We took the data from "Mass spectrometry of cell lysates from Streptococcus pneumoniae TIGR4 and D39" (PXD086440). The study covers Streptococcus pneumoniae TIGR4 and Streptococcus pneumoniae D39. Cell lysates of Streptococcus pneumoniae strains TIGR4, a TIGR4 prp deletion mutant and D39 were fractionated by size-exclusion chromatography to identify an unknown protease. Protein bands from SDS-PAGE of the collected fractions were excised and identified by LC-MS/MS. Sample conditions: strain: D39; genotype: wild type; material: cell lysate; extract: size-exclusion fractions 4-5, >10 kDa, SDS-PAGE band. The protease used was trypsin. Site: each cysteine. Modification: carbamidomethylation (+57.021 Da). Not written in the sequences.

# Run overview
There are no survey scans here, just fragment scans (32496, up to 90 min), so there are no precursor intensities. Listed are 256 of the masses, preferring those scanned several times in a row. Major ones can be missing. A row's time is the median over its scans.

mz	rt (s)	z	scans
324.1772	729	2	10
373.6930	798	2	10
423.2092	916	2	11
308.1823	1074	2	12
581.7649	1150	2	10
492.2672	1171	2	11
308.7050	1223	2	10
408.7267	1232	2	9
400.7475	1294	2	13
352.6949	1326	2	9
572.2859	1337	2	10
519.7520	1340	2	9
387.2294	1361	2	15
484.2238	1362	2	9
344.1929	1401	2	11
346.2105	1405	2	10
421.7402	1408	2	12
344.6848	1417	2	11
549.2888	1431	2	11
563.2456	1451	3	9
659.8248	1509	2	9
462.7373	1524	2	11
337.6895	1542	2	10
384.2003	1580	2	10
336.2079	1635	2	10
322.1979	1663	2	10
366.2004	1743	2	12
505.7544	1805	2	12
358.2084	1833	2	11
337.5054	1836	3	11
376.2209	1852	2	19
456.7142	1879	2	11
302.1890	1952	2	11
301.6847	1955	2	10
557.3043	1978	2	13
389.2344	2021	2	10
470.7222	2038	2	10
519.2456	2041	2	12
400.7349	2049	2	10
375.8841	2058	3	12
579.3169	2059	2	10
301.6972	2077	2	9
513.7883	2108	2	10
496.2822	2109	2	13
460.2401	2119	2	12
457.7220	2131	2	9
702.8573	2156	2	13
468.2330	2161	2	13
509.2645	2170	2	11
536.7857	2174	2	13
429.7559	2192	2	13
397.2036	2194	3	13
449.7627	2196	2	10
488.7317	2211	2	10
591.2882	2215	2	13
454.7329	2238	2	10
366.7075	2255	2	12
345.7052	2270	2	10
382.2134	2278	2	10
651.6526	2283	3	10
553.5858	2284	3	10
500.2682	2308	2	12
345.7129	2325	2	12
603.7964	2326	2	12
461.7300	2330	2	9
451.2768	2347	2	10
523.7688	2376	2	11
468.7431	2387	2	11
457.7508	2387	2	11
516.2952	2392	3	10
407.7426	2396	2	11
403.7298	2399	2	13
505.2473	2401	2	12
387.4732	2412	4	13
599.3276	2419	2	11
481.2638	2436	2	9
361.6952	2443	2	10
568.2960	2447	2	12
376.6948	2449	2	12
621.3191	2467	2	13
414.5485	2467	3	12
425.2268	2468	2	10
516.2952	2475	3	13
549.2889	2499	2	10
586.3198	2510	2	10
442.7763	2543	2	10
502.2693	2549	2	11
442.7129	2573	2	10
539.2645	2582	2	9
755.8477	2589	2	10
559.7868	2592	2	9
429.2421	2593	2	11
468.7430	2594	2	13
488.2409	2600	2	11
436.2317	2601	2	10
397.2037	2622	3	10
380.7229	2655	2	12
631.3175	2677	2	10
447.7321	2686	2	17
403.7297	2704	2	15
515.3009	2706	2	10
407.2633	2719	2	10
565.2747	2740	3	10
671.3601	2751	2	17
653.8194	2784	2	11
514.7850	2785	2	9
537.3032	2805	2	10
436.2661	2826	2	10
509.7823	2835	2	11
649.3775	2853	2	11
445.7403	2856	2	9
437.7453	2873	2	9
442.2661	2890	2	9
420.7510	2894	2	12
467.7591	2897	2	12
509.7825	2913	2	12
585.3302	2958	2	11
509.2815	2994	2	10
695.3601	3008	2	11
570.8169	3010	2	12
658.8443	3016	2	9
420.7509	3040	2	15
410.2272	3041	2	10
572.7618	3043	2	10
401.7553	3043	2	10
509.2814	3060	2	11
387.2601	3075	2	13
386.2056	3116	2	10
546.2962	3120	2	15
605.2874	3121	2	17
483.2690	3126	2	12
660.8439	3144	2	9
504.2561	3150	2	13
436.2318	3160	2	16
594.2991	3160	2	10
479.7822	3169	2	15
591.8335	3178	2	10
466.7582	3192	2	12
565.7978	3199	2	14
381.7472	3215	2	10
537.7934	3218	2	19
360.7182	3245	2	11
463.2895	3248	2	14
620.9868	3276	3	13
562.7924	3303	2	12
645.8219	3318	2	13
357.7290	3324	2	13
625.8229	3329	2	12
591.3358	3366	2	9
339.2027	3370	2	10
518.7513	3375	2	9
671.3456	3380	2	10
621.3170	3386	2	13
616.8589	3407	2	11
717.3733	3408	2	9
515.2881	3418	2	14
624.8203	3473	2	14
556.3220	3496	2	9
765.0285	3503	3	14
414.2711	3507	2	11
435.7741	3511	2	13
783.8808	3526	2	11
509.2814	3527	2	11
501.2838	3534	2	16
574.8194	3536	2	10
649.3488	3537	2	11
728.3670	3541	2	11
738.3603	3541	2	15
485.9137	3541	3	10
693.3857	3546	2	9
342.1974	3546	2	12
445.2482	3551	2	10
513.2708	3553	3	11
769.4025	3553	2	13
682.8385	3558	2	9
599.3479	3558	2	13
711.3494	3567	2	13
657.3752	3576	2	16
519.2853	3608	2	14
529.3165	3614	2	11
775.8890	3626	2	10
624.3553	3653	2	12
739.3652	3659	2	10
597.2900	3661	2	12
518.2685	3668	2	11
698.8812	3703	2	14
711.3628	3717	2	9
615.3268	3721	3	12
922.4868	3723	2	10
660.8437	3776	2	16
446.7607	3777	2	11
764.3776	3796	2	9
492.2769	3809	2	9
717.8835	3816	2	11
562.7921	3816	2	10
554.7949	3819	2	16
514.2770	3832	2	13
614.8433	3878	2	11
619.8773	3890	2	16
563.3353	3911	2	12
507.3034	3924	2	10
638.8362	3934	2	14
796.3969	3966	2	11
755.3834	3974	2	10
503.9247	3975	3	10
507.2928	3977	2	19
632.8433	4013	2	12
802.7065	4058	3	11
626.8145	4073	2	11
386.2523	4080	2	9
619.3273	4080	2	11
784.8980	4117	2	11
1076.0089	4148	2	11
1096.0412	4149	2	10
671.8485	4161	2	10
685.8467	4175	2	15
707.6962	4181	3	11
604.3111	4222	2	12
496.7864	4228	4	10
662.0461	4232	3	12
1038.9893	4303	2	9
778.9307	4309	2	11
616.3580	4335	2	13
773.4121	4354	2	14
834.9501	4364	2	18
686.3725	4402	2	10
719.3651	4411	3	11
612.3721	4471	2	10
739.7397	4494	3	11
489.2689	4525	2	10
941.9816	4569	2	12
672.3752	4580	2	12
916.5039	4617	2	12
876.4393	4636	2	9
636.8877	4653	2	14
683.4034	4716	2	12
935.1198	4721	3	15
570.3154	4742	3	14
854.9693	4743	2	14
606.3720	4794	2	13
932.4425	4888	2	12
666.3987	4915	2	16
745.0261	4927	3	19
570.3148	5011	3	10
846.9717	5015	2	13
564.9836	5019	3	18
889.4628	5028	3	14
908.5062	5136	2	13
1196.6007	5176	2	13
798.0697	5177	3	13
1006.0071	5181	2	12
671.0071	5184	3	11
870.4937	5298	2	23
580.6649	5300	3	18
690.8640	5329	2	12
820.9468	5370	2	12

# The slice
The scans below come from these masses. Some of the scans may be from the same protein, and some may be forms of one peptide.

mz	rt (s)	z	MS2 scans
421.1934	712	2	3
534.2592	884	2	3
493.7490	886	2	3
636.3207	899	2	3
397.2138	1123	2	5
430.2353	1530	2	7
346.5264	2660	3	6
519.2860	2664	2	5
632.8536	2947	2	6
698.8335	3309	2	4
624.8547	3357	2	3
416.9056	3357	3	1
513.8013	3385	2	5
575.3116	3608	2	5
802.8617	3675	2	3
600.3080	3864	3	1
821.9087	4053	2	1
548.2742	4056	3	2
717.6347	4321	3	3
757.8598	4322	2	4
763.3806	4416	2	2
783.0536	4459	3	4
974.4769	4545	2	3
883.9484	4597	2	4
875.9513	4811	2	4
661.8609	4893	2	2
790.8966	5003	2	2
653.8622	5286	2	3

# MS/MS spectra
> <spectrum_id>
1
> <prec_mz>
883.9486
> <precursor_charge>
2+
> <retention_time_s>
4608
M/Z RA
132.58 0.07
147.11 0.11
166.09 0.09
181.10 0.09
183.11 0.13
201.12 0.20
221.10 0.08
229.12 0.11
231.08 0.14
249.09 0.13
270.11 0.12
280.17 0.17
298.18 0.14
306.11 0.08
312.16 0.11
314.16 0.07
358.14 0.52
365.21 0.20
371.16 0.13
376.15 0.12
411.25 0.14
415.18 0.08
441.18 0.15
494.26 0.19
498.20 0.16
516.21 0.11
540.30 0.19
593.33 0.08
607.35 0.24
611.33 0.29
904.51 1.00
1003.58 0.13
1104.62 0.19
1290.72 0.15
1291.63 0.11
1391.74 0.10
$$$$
Proposed sequence: EVM(ox)TGETVPTVLEAFK
Est. probability: 99%
Identified fragments: 147.11 -> y1, 201.12 -> a2, 229.12 -> b2, 249.09 -> internal M(ox)T, 280.17 -> internal TVP-H2O, 298.18 -> internal TVP, 312.16 -> b3-CH4SO, 358.14 -> b3-H2O, 365.21 -> y3, 376.15 -> b3, 494.26 -> y4, 516.21 -> b5-H2O, 540.30 -> internal PTVLE, 607.35 -> y5, 611.33 -> internal PTVLEA, 904.51 -> y8, 1003.58 -> y9, 1104.62 -> y10, 1391.74 -> y13

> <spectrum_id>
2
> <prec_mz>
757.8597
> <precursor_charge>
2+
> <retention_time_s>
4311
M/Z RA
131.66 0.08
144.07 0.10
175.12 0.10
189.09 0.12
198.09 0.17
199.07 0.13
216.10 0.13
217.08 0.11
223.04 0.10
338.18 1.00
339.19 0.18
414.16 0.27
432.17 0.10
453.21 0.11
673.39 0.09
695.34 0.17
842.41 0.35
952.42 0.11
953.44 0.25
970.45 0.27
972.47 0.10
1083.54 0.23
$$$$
Proposed sequence: DTNTLQFIEDYR
Est. probability: 99%
Identified fragments: 175.12 -> y1, 189.09 -> a2, 199.07 -> b2-H2O, 216.10 -> internal TN, 217.08 -> b2, 338.18 -> y2, 414.16 -> b4-H2O, 432.17 -> b4, 453.21 -> y3, 695.34 -> y5, 842.41 -> y6, 953.44 -> y7-NH3, 970.45 -> y7, 1083.54 -> y8

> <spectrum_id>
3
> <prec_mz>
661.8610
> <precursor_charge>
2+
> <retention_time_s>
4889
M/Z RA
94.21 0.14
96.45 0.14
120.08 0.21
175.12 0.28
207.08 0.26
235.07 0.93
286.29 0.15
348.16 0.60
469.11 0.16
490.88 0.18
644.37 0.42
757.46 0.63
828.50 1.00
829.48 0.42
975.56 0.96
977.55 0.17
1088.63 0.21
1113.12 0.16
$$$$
Proposed sequence: M(ox)SLFALEQVLR
Est. probability: 65%
Other possibilities: M(ox)SIFALEQVLR (35%)
Leucine and isoleucine cannot be told apart here.
Identified fragments, taking the likeliest candidate: 120.08 -> immonium F, 175.12 -> y1, 207.08 -> a2, 235.07 -> b2, 348.16 -> b3, 644.37 -> y5, 757.46 -> y6, 828.50 -> y7, 975.56 -> y8, 1088.63 -> y9

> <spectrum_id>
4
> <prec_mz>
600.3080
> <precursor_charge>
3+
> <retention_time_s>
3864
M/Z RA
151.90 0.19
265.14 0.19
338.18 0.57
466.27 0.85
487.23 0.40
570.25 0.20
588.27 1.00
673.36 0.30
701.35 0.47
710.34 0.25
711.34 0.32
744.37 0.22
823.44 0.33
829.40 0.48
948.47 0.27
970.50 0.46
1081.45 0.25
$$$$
Proposed sequence: RDTNTLQFIEDYRK
Est. probability: 99%
Identified fragments: 466.27 -> y3, 487.23 -> b4, 570.25 -> b5-H2O, 588.27 -> b5, 673.36 -> a6, 701.35 -> b6, 710.34 -> y5, 823.44 -> y6, 829.40 -> b7, 970.50 -> y7

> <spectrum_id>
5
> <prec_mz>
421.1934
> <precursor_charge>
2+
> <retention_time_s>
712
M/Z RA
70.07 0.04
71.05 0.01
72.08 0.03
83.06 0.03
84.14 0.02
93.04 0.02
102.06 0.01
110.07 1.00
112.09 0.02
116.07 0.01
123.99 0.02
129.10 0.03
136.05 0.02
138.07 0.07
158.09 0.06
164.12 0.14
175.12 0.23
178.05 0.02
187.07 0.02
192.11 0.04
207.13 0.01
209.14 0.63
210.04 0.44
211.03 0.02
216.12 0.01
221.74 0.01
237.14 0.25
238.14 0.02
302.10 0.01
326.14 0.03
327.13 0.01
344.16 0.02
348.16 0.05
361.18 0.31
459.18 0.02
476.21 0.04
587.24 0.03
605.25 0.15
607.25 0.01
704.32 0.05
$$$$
Proposed sequence: HVEDGER
Est. probability: 99%
Identified fragments: 72.08 -> immonium V, 102.06 -> immonium E, 110.07 -> immonium H, 112.09 -> immonium R-NH3, 158.09 -> y1-NH3, 175.12 -> y1, 187.07 -> internal GE, 209.14 -> a2, 237.14 -> b2, 302.10 -> internal EDG, 344.16 -> y3-NH3, 348.16 -> b3-H2O, 361.18 -> y3, 459.18 -> y4-NH3, 476.21 -> y4, 587.24 -> y5-H2O, 605.25 -> y5, 704.32 -> y6

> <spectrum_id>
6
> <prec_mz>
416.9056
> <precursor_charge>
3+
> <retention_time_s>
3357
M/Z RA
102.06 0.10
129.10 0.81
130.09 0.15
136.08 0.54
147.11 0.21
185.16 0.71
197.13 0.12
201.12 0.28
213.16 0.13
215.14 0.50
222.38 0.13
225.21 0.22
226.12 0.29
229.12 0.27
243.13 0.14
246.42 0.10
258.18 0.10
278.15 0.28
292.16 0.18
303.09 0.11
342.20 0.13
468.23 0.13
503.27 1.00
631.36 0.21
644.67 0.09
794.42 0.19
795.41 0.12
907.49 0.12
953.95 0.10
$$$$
Proposed sequence: LVELYKPQMK
Est. probability: 99%
Identified fragments: 102.06 -> immonium E, 129.10 -> y1-H2O, 130.09 -> y1-NH3, 136.08 -> immonium Y, 147.11 -> y1, 185.16 -> a2, 201.12 -> internal VE-CO, 213.16 -> b2, 215.14 -> internal EL-CO, 226.12 -> internal PQ, 229.12 -> internal VE, 243.13 -> internal EL, 278.15 -> y2, 292.16 -> internal YK, 342.20 -> b3, 503.27 -> y4, 631.36 -> y5, 794.42 -> y6, 907.49 -> y7

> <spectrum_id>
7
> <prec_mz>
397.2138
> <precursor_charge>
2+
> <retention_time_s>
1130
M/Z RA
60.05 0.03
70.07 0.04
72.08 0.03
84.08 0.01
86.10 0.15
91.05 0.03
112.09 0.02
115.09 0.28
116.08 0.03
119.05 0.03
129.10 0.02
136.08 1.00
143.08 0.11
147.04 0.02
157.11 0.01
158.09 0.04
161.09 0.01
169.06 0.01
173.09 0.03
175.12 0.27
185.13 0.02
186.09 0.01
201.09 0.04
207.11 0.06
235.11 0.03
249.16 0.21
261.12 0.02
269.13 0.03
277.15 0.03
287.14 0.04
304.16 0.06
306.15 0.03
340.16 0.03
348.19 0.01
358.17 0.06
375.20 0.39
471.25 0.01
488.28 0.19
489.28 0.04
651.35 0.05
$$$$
Proposed sequence: AAYIAER
Est. probability: 99%
Identified fragments: 86.10 -> immonium L/I, 112.09 -> immonium R-NH3, 115.09 -> a2, 136.08 -> immonium Y, 143.08 -> b2, 157.11 -> y1-H2O, 158.09 -> y1-NH3, 173.09 -> internal AE-CO, 175.12 -> y1, 185.13 -> internal IA, 201.09 -> internal AE, 207.11 -> internal AY-CO, 235.11 -> internal AY, 249.16 -> internal YI-CO, 277.15 -> internal YI, 287.14 -> y2-NH3, 304.16 -> y2, 306.15 -> b3, 348.19 -> internal AYI, 358.17 -> y3-NH3, 375.20 -> y3, 471.25 -> y4-NH3, 488.28 -> y4, 651.35 -> y5

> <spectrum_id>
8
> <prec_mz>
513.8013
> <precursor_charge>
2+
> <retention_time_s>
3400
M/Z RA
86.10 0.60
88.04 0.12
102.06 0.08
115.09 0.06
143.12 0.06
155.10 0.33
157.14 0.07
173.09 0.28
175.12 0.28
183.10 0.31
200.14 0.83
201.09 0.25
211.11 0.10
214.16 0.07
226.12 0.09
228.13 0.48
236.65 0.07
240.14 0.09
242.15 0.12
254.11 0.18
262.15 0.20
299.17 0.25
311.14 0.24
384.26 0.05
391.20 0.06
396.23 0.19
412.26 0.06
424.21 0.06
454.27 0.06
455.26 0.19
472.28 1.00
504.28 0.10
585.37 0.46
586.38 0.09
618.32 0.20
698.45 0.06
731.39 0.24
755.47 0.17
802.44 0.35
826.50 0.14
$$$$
Proposed sequence: EAAGIIPTVR
Est. probability: 99%
Identified fragments: 86.10 -> immonium L/I, 102.06 -> a1, 173.09 -> a2, 175.12 -> y1, 201.09 -> b2, 242.15 -> internal AGI, 254.11 -> b3-H2O, 311.14 -> b4-H2O, 424.21 -> b5-H2O, 454.27 -> y4-H2O, 455.26 -> y4-NH3, 585.37 -> y5, 698.45 -> y6, 755.47 -> y7, 826.50 -> y8

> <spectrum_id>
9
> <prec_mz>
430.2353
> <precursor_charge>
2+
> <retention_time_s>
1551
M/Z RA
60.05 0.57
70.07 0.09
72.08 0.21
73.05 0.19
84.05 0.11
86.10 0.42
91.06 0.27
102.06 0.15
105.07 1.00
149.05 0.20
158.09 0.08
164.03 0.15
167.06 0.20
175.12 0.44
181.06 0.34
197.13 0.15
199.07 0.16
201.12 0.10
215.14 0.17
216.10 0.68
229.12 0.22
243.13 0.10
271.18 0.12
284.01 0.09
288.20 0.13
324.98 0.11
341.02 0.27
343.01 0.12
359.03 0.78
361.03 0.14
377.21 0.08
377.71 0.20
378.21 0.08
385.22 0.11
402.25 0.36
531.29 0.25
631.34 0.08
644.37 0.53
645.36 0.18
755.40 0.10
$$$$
Proposed sequence: SQLENLR
Est. probability: 99%
Identified fragments: 60.05 -> a1, 84.05 -> immonium E-H2O, 86.10 -> immonium L/I, 102.06 -> immonium E, 158.09 -> y1-NH3, 175.12 -> y1, 199.07 -> b2-NH3, 215.14 -> internal LE-CO, 216.10 -> b2, 243.13 -> internal LE, 271.18 -> y2-NH3, 288.20 -> y2, 377.71 -> y6-H2O++, 378.21 -> y6-NH3++, 385.22 -> y3-NH3, 402.25 -> y3, 531.29 -> y4, 644.37 -> y5, 755.40 -> y6-NH3

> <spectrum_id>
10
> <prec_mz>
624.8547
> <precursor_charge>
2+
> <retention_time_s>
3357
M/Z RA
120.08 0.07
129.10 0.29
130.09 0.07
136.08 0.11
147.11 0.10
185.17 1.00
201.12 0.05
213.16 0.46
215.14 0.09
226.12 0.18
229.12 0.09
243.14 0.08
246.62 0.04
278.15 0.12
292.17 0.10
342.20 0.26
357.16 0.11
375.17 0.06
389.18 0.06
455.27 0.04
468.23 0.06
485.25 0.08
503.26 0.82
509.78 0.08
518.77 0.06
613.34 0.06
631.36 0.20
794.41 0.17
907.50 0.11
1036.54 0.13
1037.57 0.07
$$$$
The same neutral mass as scan 6, in a different charge state and at about the same time. The peaks in common include that scan's b2, b3, y1, y2, y4, y5, y6 and y7.
Proposed sequence: LVELYKPQMK
Est. probability: 99%
Identified fragments: 129.10 -> y1-H2O, 130.09 -> y1-NH3, 136.08 -> immonium Y, 147.11 -> y1, 185.17 -> a2, 201.12 -> internal VE-CO, 213.16 -> b2, 226.12 -> internal PQ, 229.12 -> internal VE, 278.15 -> y2, 292.17 -> internal YK, 342.20 -> b3, 357.16 -> internal PQM, 389.18 -> y3-NH3, 485.25 -> y4-H2O, 503.26 -> y4, 509.78 -> y8-H2O++, 518.77 -> y8++, 631.36 -> y5, 794.41 -> y6, 907.50 -> y7, 1036.54 -> y8

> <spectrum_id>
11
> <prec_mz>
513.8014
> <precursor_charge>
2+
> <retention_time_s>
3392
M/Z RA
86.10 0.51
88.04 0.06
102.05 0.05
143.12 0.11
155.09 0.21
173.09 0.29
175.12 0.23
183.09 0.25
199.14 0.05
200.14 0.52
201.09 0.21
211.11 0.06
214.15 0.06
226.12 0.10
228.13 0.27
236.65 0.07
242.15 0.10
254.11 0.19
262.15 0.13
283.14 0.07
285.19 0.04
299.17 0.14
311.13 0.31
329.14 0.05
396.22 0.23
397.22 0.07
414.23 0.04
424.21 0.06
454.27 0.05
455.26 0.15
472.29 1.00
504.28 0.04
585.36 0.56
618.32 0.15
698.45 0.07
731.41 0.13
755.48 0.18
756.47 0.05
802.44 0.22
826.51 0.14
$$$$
Same precursor as scan 8 and at about the same time. Shared peaks include scan 8's b2, y1, y7 and y8.
Proposed sequence: EAAGIIPTVR
Est. probability: 99%
Identified fragments: 86.10 -> immonium L/I, 102.05 -> a1, 173.09 -> a2, 175.12 -> y1, 201.09 -> b2, 242.15 -> internal AGI, 254.11 -> b3-H2O, 311.13 -> b4-H2O, 329.14 -> b4, 424.21 -> b5-H2O, 454.27 -> y4-H2O, 455.26 -> y4-NH3, 472.29 -> y4, 755.48 -> y7, 826.51 -> y8

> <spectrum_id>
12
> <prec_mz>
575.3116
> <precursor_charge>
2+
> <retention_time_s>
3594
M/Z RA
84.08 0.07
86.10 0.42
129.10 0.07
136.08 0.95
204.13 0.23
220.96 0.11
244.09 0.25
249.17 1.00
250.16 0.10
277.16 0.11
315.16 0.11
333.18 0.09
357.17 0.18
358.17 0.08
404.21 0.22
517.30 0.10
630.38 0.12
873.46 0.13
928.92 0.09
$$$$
Proposed sequence: YIDQLLAEGK
Est. probability: 99%
Identified fragments: 84.08 -> immonium K-NH3, 86.10 -> immonium L/I, 129.10 -> y1-H2O, 136.08 -> immonium Y, 204.13 -> y2, 244.09 -> internal DQ, 277.16 -> b2, 315.16 -> y3-H2O, 333.18 -> y3, 404.21 -> y4, 517.30 -> y5, 630.38 -> y6, 873.46 -> y8

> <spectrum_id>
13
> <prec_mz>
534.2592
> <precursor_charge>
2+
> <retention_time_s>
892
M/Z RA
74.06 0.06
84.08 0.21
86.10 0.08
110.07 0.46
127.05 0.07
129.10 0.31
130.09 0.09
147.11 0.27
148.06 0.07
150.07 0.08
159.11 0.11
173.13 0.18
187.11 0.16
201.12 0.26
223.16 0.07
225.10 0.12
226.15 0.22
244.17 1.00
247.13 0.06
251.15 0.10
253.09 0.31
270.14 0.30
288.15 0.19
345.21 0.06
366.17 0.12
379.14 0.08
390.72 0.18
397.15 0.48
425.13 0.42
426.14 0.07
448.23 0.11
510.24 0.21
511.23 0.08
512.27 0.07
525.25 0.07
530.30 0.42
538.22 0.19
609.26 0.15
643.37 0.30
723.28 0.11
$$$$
Proposed sequence: GDDHIANTPK
Est. probability: 99%
Identified fragments: 74.06 -> immonium T, 84.08 -> immonium K-NH3, 86.10 -> immonium L/I, 110.07 -> immonium H, 129.10 -> y1-H2O, 130.09 -> y1-NH3, 147.11 -> y1, 223.16 -> internal HI-CO, 225.10 -> internal DH-CO, 226.15 -> y2-H2O, 244.17 -> y2, 251.15 -> internal HI, 253.09 -> internal DH, 345.21 -> y3, 366.17 -> internal DHI, 390.72 -> y7++, 397.15 -> a4, 425.13 -> b4, 448.23 -> y8++, 525.25 -> precursor-H2O++, 530.30 -> y5, 538.22 -> b5, 609.26 -> b6, 643.37 -> y6

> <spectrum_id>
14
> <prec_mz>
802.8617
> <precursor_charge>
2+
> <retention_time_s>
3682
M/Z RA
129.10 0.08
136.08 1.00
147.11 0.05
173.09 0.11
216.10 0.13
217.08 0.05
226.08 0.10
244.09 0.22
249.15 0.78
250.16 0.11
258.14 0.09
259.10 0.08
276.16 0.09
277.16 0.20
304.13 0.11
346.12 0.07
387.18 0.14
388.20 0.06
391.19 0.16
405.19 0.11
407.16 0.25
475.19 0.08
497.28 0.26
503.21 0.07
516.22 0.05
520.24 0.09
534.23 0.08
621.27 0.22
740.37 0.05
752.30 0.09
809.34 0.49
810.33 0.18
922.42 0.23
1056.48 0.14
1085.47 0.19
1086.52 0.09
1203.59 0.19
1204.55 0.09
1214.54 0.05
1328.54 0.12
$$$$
Proposed sequence: YINEYLGMSEEEK
Est. probability: 99%
Identified fragments: 129.10 -> y1-H2O, 136.08 -> immonium Y, 147.11 -> y1, 216.10 -> internal NE-CO, 217.08 -> internal SE, 226.08 -> internal NE-H2O, 244.09 -> internal NE, 258.14 -> y2-H2O, 276.16 -> y2, 277.16 -> b2, 346.12 -> internal SEE, 387.18 -> y3-H2O, 391.19 -> b3, 405.19 -> y3, 407.16 -> internal NEY, 503.21 -> b4-NH3, 516.22 -> y4-H2O, 520.24 -> b4, 534.23 -> y4, 621.27 -> y5, 752.30 -> y6, 809.34 -> y7, 922.42 -> y8, 1085.47 -> y9, 1214.54 -> y10, 1328.54 -> y11

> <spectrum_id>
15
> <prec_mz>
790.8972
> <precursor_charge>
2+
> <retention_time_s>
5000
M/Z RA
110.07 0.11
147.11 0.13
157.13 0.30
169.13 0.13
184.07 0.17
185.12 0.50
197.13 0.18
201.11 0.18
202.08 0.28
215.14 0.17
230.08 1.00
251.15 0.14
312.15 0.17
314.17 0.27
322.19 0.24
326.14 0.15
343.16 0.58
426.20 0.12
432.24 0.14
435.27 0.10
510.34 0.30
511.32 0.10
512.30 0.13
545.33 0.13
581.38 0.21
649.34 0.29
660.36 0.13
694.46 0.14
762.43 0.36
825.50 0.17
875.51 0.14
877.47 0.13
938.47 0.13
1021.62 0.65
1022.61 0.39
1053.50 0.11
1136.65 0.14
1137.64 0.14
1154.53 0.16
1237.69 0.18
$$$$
Proposed sequence: LAELTDFMDLGEVK
Est. probability: 99%
Identified fragments: 147.11 -> y1, 157.13 -> a2, 314.17 -> b3, 432.24 -> y4, 545.33 -> y5, 660.36 -> y6, 938.47 -> y8, 1053.50 -> y9, 1154.53 -> y10

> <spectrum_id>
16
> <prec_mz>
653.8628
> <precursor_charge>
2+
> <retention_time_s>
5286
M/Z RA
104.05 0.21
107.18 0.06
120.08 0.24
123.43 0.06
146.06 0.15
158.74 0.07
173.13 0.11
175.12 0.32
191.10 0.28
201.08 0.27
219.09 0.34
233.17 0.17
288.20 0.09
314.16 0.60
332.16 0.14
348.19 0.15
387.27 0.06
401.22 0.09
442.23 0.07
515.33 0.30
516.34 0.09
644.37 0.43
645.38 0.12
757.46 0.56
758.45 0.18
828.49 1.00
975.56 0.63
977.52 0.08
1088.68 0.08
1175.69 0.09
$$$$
Proposed sequence: MSLFALEQVLR
Est. probability: 65%
Other possibilities: MSIFALEQVLR (35%)
Leucine and isoleucine cannot be told apart here.
Identified fragments, taking the likeliest candidate: 104.05 -> immonium M, 120.08 -> immonium F, 175.12 -> y1, 288.20 -> y2, 314.16 -> b3-H2O, 332.16 -> b3, 348.19 -> internal SLF, 387.27 -> y3, 442.23 -> internal ALEQ, 515.33 -> y4, 644.37 -> y5, 757.46 -> y6, 828.49 -> y7, 975.56 -> y8, 1175.69 -> y10

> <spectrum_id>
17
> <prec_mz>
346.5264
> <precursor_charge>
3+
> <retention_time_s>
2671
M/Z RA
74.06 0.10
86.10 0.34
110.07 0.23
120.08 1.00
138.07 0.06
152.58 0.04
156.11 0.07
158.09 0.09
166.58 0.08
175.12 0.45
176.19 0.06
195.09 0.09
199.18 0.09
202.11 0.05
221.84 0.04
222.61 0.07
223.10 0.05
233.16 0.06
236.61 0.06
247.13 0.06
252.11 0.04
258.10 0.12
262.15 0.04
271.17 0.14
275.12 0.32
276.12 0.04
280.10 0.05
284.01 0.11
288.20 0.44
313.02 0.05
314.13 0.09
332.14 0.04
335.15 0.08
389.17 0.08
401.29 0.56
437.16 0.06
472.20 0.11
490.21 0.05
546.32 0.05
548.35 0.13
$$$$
Proposed sequence: HHGGTFLIR
Est. probability: 50%
Other possibilities: HHGGTFIIR (50%)
Leucine and isoleucine cannot be told apart here.
Identified fragments, taking the likeliest candidate: 74.06 -> immonium T, 86.10 -> immonium L/I, 110.07 -> immonium H, 120.08 -> immonium F, 138.07 -> b2++, 158.09 -> y1-NH3, 166.58 -> b3++, 175.12 -> y1, 195.09 -> b4++, 236.61 -> b5-H2O++, 247.13 -> a2, 252.11 -> internal HGG, 275.12 -> b2, 288.20 -> y2, 314.13 -> b3-H2O, 332.14 -> b3, 389.17 -> b4, 401.29 -> y3, 472.20 -> b5-H2O, 490.21 -> b5

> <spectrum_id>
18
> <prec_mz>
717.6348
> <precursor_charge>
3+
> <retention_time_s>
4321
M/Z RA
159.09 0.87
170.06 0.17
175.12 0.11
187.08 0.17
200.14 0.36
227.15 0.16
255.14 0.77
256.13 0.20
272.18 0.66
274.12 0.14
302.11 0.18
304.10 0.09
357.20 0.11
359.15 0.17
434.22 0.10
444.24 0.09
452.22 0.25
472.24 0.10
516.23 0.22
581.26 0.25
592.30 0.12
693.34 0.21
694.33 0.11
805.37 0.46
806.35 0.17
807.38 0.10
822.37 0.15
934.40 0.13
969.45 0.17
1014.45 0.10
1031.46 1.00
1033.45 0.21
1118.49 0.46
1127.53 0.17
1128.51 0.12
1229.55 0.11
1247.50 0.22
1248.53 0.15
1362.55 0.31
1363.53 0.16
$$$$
Proposed sequence: WLGMDWDESPESHENYR
Est. probability: 99%
Identified fragments: 159.09 -> immonium W, 175.12 -> y1, 272.18 -> a2, 304.10 -> internal GMD, 357.20 -> b3, 452.22 -> y3, 516.23 -> y8++, 581.26 -> y4, 805.37 -> y6, 934.40 -> y7, 1031.46 -> y8, 1118.49 -> y9, 1362.55 -> y11
Further peaks fit a co-eluting peptide: KVEKPDDLVSAFETASSEAK, charge 3, m/z 717.70; its peaks: 434.22 -> y4, 592.30 -> y6, 693.34 -> y7, 969.45 -> y9

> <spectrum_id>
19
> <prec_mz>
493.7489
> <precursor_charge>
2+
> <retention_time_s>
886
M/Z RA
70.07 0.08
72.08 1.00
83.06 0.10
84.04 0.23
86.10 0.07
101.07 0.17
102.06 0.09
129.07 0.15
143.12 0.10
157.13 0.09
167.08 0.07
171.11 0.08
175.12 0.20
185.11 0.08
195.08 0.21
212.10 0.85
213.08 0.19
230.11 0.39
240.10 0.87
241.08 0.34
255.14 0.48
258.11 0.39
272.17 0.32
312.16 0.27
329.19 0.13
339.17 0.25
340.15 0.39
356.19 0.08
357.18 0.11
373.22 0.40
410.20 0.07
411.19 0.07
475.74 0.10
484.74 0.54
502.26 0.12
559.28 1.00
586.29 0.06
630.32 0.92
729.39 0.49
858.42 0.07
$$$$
Proposed sequence: QEVAGETPR
Est. probability: 99%
Identified fragments: 70.07 -> immonium P, 72.08 -> immonium V, 84.04 -> immonium E-H2O, 101.07 -> a1, 102.06 -> immonium E, 129.07 -> internal AG, 143.12 -> internal VA-CO, 171.11 -> internal VA, 175.12 -> y1, 230.11 -> a2, 240.10 -> b2-H2O, 241.08 -> b2-NH3, 255.14 -> y2-NH3, 258.11 -> b2, 272.17 -> y2, 339.17 -> b3-H2O, 340.15 -> b3-NH3, 356.19 -> y3-NH3, 357.18 -> b3, 373.22 -> y3, 410.20 -> b4-H2O, 484.74 -> precursor-H2O++, 502.26 -> y4, 559.28 -> y5, 630.32 -> y6, 729.39 -> y7

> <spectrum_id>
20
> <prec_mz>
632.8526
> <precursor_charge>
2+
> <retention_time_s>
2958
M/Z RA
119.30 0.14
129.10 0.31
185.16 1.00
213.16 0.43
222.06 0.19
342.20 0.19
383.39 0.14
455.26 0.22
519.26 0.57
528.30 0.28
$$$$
Relative to scan 6, the neutral mass is about 16.00 Da heavier. Recurring here: scan 6's b2 and b3. Shifted by that mass: scan 6's y4 to 519.26.
Proposed sequence: LVELYKPQM(ox)K
Est. probability: 90%
Identified fragments: 129.10 -> y1-H2O, 185.16 -> a2, 213.16 -> b2, 342.20 -> b3, 455.26 -> y4-CH4SO, 519.26 -> y4

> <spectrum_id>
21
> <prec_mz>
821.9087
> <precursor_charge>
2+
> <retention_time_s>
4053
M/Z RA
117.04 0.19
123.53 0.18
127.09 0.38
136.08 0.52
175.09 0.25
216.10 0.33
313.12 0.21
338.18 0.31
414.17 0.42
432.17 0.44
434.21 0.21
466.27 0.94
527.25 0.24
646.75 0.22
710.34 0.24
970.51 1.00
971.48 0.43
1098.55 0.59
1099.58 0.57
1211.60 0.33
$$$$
Compared with scan 2, this peptide measures about 128.10 Da heavier. The peaks in common include scan 2's b4. Moved by the same mass: scan 2's y2 to 466.27 (y3 here), y6 to 970.51 (y7 here), y7 to 1098.55 (y8 here).
Proposed sequence: DTNTLQFIEDYRK
Est. probability: 90%
Identified fragments: 136.08 -> immonium Y, 216.10 -> internal TN, 414.17 -> b4-H2O, 432.17 -> b4, 466.27 -> y3, 527.25 -> b5-H2O, 710.34 -> y5, 970.51 -> y7, 1098.55 -> y8

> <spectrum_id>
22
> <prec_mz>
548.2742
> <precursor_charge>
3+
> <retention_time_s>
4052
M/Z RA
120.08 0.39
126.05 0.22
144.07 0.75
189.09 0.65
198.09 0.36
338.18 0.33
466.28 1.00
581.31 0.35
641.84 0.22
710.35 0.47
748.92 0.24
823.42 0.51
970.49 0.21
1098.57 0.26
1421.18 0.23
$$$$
The same neutral mass as scan 21, in a different charge state and at about the same time. Recurring here: that scan's y3, y5, y7 and y8.
Proposed sequence: DTNTLQFIEDYRK
Est. probability: 99%
Identified fragments: 120.08 -> immonium F, 189.09 -> a2, 466.28 -> y3, 581.31 -> y4, 710.35 -> y5, 823.42 -> y6, 970.49 -> y7, 1098.57 -> y8

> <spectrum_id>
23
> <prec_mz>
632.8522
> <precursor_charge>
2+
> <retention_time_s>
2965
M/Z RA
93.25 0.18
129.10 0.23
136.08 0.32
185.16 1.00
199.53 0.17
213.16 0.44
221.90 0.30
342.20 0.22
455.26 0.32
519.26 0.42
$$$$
Same precursor as scan 20 and at about the same time. The peaks in common include that scan's b2, b3 and y4.
Proposed sequence: LVELYKPQM(ox)K
Est. probability: 90%
Identified fragments: 129.10 -> y1-H2O, 136.08 -> immonium Y, 185.16 -> a2, 213.16 -> b2, 342.20 -> b3, 455.26 -> y4-CH4SO, 519.26 -> y4

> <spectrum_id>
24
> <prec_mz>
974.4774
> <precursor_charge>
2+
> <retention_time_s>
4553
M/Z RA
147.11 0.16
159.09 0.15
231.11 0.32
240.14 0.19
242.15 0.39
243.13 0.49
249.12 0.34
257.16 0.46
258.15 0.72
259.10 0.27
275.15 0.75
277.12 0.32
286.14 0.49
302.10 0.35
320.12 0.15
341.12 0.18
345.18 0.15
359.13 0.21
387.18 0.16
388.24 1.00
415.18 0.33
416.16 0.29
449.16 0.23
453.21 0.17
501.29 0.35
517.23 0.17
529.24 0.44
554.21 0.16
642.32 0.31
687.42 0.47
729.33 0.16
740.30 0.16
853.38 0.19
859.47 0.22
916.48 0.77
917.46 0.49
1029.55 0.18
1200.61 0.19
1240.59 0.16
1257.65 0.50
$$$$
Proposed sequence: GDIEFEGGNIGGDWIIQK
Est. probability: 90%
Identified fragments: 147.11 -> y1, 159.09 -> immonium W, 257.16 -> y2-H2O, 258.15 -> a3, 286.14 -> b3, 359.13 -> internal GDW, 415.18 -> b4, 687.42 -> y5, 859.47 -> y7, 916.48 -> y8, 1257.65 -> y12

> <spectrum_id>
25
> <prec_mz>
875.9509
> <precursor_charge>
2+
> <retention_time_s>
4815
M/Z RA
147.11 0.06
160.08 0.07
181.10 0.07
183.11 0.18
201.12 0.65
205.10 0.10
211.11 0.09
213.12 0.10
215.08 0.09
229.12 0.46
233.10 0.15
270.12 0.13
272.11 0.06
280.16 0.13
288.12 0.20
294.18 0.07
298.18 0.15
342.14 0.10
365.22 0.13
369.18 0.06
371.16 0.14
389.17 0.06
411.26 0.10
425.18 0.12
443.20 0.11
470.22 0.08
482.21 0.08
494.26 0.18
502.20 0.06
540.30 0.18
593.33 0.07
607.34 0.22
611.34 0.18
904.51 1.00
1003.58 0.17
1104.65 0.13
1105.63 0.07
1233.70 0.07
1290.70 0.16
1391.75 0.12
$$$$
Relative to scan 1, the neutral mass is about 16.00 Da lighter. The peaks in common include scan 1's b2, y1, y3, y4, y5, y8, y9 and y13.
Proposed sequence: EVMTGETVPTVLEAFK
Est. probability: 99%
Identified fragments: 147.11 -> y1, 201.12 -> a2, 205.10 -> internal MT-CO, 211.11 -> b2-H2O, 215.08 -> internal MT-H2O, 229.12 -> b2, 233.10 -> internal MT, 280.16 -> internal TVP-H2O, 288.12 -> internal TGE, 294.18 -> y2, 298.18 -> internal TVP, 342.14 -> b3-H2O, 365.22 -> y3, 389.17 -> internal TGET, 443.20 -> b4-H2O, 494.26 -> y4, 540.30 -> internal PTVLE, 607.34 -> y5, 611.34 -> internal PTVLEA, 904.51 -> y8, 1003.58 -> y9, 1104.65 -> y10, 1290.70 -> y12, 1391.75 -> y13

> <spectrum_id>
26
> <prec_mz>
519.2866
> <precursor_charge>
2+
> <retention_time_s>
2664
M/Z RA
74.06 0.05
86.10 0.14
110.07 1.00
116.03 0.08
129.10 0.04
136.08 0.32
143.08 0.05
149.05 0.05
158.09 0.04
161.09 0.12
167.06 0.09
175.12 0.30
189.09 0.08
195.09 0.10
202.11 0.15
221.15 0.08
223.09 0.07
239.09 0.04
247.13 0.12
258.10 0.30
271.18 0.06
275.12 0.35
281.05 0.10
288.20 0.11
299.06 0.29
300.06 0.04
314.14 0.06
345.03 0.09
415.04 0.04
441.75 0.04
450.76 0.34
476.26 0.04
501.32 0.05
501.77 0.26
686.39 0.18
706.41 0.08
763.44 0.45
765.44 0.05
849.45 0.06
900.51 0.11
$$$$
Proposed sequence: HHGGTFLIR
Est. probability: 50%
Other possibilities: HHGGTFIIR (50%)
Leucine and isoleucine cannot be told apart here.
Identified fragments, taking the likeliest candidate: 74.06 -> immonium T, 86.10 -> immonium L/I, 110.07 -> immonium H, 158.09 -> y1-NH3, 175.12 -> y1, 195.09 -> b4++, 247.13 -> a2, 271.18 -> y2-NH3, 275.12 -> b2, 288.20 -> y2, 314.14 -> b3-H2O, 441.75 -> y8-H2O++, 450.76 -> y8++, 706.41 -> y6, 763.44 -> y7, 900.51 -> y8

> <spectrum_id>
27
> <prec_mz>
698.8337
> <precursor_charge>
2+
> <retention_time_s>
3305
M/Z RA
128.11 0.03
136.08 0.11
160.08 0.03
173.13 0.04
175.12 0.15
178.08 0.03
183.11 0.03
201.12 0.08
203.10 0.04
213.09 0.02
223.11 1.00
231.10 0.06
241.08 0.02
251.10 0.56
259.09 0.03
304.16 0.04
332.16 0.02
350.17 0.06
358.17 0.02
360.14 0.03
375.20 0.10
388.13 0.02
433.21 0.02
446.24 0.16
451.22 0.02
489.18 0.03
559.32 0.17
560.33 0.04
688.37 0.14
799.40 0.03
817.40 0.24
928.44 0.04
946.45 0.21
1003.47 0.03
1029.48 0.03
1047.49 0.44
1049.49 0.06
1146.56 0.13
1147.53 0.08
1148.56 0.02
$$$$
Proposed sequence: SYVTEEELAAER
Est. probability: 99%
Identified fragments: 136.08 -> immonium Y, 173.13 -> internal VT-CO, 175.12 -> y1, 183.11 -> internal VT-H2O, 201.12 -> internal VT, 203.10 -> internal TE-CO, 213.09 -> internal TE-H2O, 223.11 -> a2, 231.10 -> internal TE, 241.08 -> internal EE-H2O, 251.10 -> b2, 259.09 -> internal EE, 304.16 -> y2, 332.16 -> b3-H2O, 350.17 -> b3, 358.17 -> y3-NH3, 360.14 -> internal TEE, 375.20 -> y3, 388.13 -> internal EEE, 433.21 -> b4-H2O, 446.24 -> y4, 451.22 -> b4, 489.18 -> internal TEEE, 559.32 -> y5, 688.37 -> y6, 799.40 -> y7-H2O, 817.40 -> y7, 928.44 -> y8-H2O, 946.45 -> y8, 1029.48 -> y9-H2O, 1047.49 -> y9, 1146.56 -> y10

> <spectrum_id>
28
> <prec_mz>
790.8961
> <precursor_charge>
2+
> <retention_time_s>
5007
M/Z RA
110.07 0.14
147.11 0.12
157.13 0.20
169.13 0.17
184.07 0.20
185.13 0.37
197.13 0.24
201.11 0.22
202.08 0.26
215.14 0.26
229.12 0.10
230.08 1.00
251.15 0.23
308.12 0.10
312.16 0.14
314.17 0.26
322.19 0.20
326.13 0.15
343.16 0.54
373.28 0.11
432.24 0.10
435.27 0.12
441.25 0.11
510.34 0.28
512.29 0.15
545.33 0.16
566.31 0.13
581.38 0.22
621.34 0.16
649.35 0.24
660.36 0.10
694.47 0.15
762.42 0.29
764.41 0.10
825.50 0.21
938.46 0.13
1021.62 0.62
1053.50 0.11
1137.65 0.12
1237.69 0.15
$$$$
Same precursor as scan 15 and at about the same time. The peaks in common include scan 15's b3, y1, y4, y5, y6, y8 and y9.
Proposed sequence: LAELTDFMDLGEVK
Est. probability: 99%
Identified fragments: 147.11 -> y1, 157.13 -> a2, 185.13 -> b2, 314.17 -> b3, 432.24 -> y4, 545.33 -> y5, 660.36 -> y6, 938.46 -> y8, 1053.50 -> y9

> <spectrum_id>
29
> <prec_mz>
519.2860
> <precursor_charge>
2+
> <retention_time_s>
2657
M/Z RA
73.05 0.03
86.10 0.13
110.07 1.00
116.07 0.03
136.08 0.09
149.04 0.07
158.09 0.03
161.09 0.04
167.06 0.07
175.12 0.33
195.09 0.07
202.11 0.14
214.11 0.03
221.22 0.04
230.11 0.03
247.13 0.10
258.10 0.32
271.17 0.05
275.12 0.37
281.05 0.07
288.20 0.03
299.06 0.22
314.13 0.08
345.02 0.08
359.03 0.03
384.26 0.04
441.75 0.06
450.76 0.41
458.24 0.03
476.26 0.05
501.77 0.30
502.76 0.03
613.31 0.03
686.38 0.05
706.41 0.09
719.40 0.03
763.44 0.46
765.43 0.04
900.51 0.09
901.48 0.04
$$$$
Proposed sequence: HHGGTFLIR
Est. probability: 50%
Other possibilities: HHGGTFIIR (50%)
Leucine and isoleucine cannot be told apart here.
Identified fragments, taking the likeliest candidate: 86.10 -> immonium L/I, 110.07 -> immonium H, 158.09 -> y1-NH3, 175.12 -> y1, 195.09 -> b4++, 247.13 -> a2, 271.17 -> y2-NH3, 275.12 -> b2, 288.20 -> y2, 314.13 -> b3-H2O, 384.26 -> y3-NH3, 441.75 -> y8-H2O++, 450.76 -> y8++, 706.41 -> y6, 763.44 -> y7, 900.51 -> y8

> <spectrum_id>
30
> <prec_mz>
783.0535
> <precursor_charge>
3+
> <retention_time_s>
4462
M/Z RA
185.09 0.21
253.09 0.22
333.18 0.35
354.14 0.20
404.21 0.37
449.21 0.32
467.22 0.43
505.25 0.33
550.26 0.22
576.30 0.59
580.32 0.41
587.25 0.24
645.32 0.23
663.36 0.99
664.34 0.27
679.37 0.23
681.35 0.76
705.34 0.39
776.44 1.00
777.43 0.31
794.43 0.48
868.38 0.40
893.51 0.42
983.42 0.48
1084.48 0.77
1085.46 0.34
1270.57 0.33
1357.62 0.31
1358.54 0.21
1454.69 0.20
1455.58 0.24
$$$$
Proposed sequence: ITHDLTIVPSWTDYEATAGEK
Est. probability: 99%
Identified fragments: 185.09 -> internal PS, 333.18 -> y3, 354.14 -> internal THD, 404.21 -> y4, 449.21 -> b4-H2O, 467.22 -> b4, 505.25 -> y5, 576.30 -> y6, 663.36 -> b6-H2O, 681.35 -> b6, 705.34 -> y7, 776.44 -> b7-H2O, 794.43 -> b7, 893.51 -> b8, 983.42 -> y9, 1084.48 -> y10, 1270.57 -> y11

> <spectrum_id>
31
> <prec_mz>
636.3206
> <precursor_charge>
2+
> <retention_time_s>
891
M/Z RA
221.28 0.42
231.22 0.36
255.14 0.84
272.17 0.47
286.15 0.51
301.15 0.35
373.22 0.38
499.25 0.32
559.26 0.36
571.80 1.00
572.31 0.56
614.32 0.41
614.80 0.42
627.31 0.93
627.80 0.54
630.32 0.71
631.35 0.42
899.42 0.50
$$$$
Relative to scan 19, the neutral mass is about 285.14 Da heavier. Shared peaks include that scan's y2, y3 and y6.
Proposed sequence: ERQEVAGETPR
Est. probability: 99%
Identified fragments: 255.14 -> y2-NH3, 272.17 -> y2, 286.15 -> b2, 373.22 -> y3, 571.80 -> y10++, 627.31 -> precursor-H2O++, 627.80 -> precursor-NH3++, 630.32 -> y6, 899.42 -> b8

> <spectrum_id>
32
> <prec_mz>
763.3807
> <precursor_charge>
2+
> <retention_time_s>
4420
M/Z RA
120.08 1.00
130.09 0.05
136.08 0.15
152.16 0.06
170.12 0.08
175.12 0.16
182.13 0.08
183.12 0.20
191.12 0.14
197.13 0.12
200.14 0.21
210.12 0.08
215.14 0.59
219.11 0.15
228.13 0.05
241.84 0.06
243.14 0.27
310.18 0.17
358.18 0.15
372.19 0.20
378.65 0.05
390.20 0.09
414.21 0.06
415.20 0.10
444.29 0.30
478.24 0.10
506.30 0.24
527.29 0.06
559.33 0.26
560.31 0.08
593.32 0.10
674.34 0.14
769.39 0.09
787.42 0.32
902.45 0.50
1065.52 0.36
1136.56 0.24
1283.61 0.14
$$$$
Proposed sequence: EIFAYDLDDVAVR
Est. probability: 99%
Identified fragments: 120.08 -> immonium F, 136.08 -> immonium Y, 175.12 -> y1, 191.12 -> internal FA-CO, 215.14 -> a2, 219.11 -> internal FA, 243.14 -> b2, 372.19 -> b3-H2O, 390.20 -> b3, 444.29 -> y4, 559.33 -> y5, 674.34 -> y6, 787.42 -> y7, 902.45 -> y8, 1065.52 -> y9, 1136.56 -> y10, 1283.61 -> y11

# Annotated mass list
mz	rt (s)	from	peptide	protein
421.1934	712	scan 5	HVEDGER	gltX
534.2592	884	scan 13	GDDHIANTPK	gltX
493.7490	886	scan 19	QEVAGETPR	gltX
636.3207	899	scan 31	ERQEVAGETPR	gltX
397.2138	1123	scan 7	AAYIAER	gltX
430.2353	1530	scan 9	SQLENLR	gltX
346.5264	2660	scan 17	HHGGTFLIR (I or L uncertain)	gltX
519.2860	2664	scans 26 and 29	HHGGTFLIR (I or L uncertain)	gltX
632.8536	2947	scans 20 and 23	LVELYKPQM(ox)K	gltX
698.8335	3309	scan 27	SYVTEEELAAER	gltX
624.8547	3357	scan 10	LVELYKPQMK	gltX
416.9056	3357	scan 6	LVELYKPQMK	gltX
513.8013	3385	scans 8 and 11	EAAGIIPTVR	gltX
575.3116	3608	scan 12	YIDQLLAEGK	gltX
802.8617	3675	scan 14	YINEYLGMSEEEK	gltX
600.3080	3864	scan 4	RDTNTLQFIEDYRK	gltX
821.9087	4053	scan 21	DTNTLQFIEDYRK	gltX
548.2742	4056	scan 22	DTNTLQFIEDYRK	gltX
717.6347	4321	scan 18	WLGMDWDESPESHENYR	gltX
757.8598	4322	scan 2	DTNTLQFIEDYR	gltX
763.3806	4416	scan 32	EIFAYDLDDVAVR	prmA
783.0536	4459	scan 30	ITHDLTIVPSWTDYEATAGEK	prmA
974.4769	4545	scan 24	GDIEFEGGNIGGDWIIQK	gltX
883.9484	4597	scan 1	EVM(ox)TGETVPTVLEAFK	gltX
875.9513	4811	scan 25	EVMTGETVPTVLEAFK	gltX
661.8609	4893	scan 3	M(ox)SLFALEQVLR (I or L uncertain)	prmA
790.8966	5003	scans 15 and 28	LAELTDFMDLGEVK	prmA
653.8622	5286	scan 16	MSLFALEQVLR (I or L uncertain)	prmA

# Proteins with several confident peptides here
- Scans 1, 2, 4, 5, 6, 7, 8, 9, 10, 11, 12, 13, 14, 17, 18, 19, 20, 21, 22, 23, 24, 25, 26, 27, 29 and 31: 18 peptides of Glutamate--tRNA ligase (gltX, Q04IA3). These scans cover residues 34-42, 51-81, 92-101, 105-157, 174-191, 217-226, 259-272, 361-370 and 395-410 of its 486 residues.
- Scans 3, 15, 16, 28, 30 and 32: 4 peptides of Ribosomal protein L11 methyltransferase (prmA, Q04J12). These scans cover residues 82-95, 119-139, 159-169 and 195-207 of its 316 residues.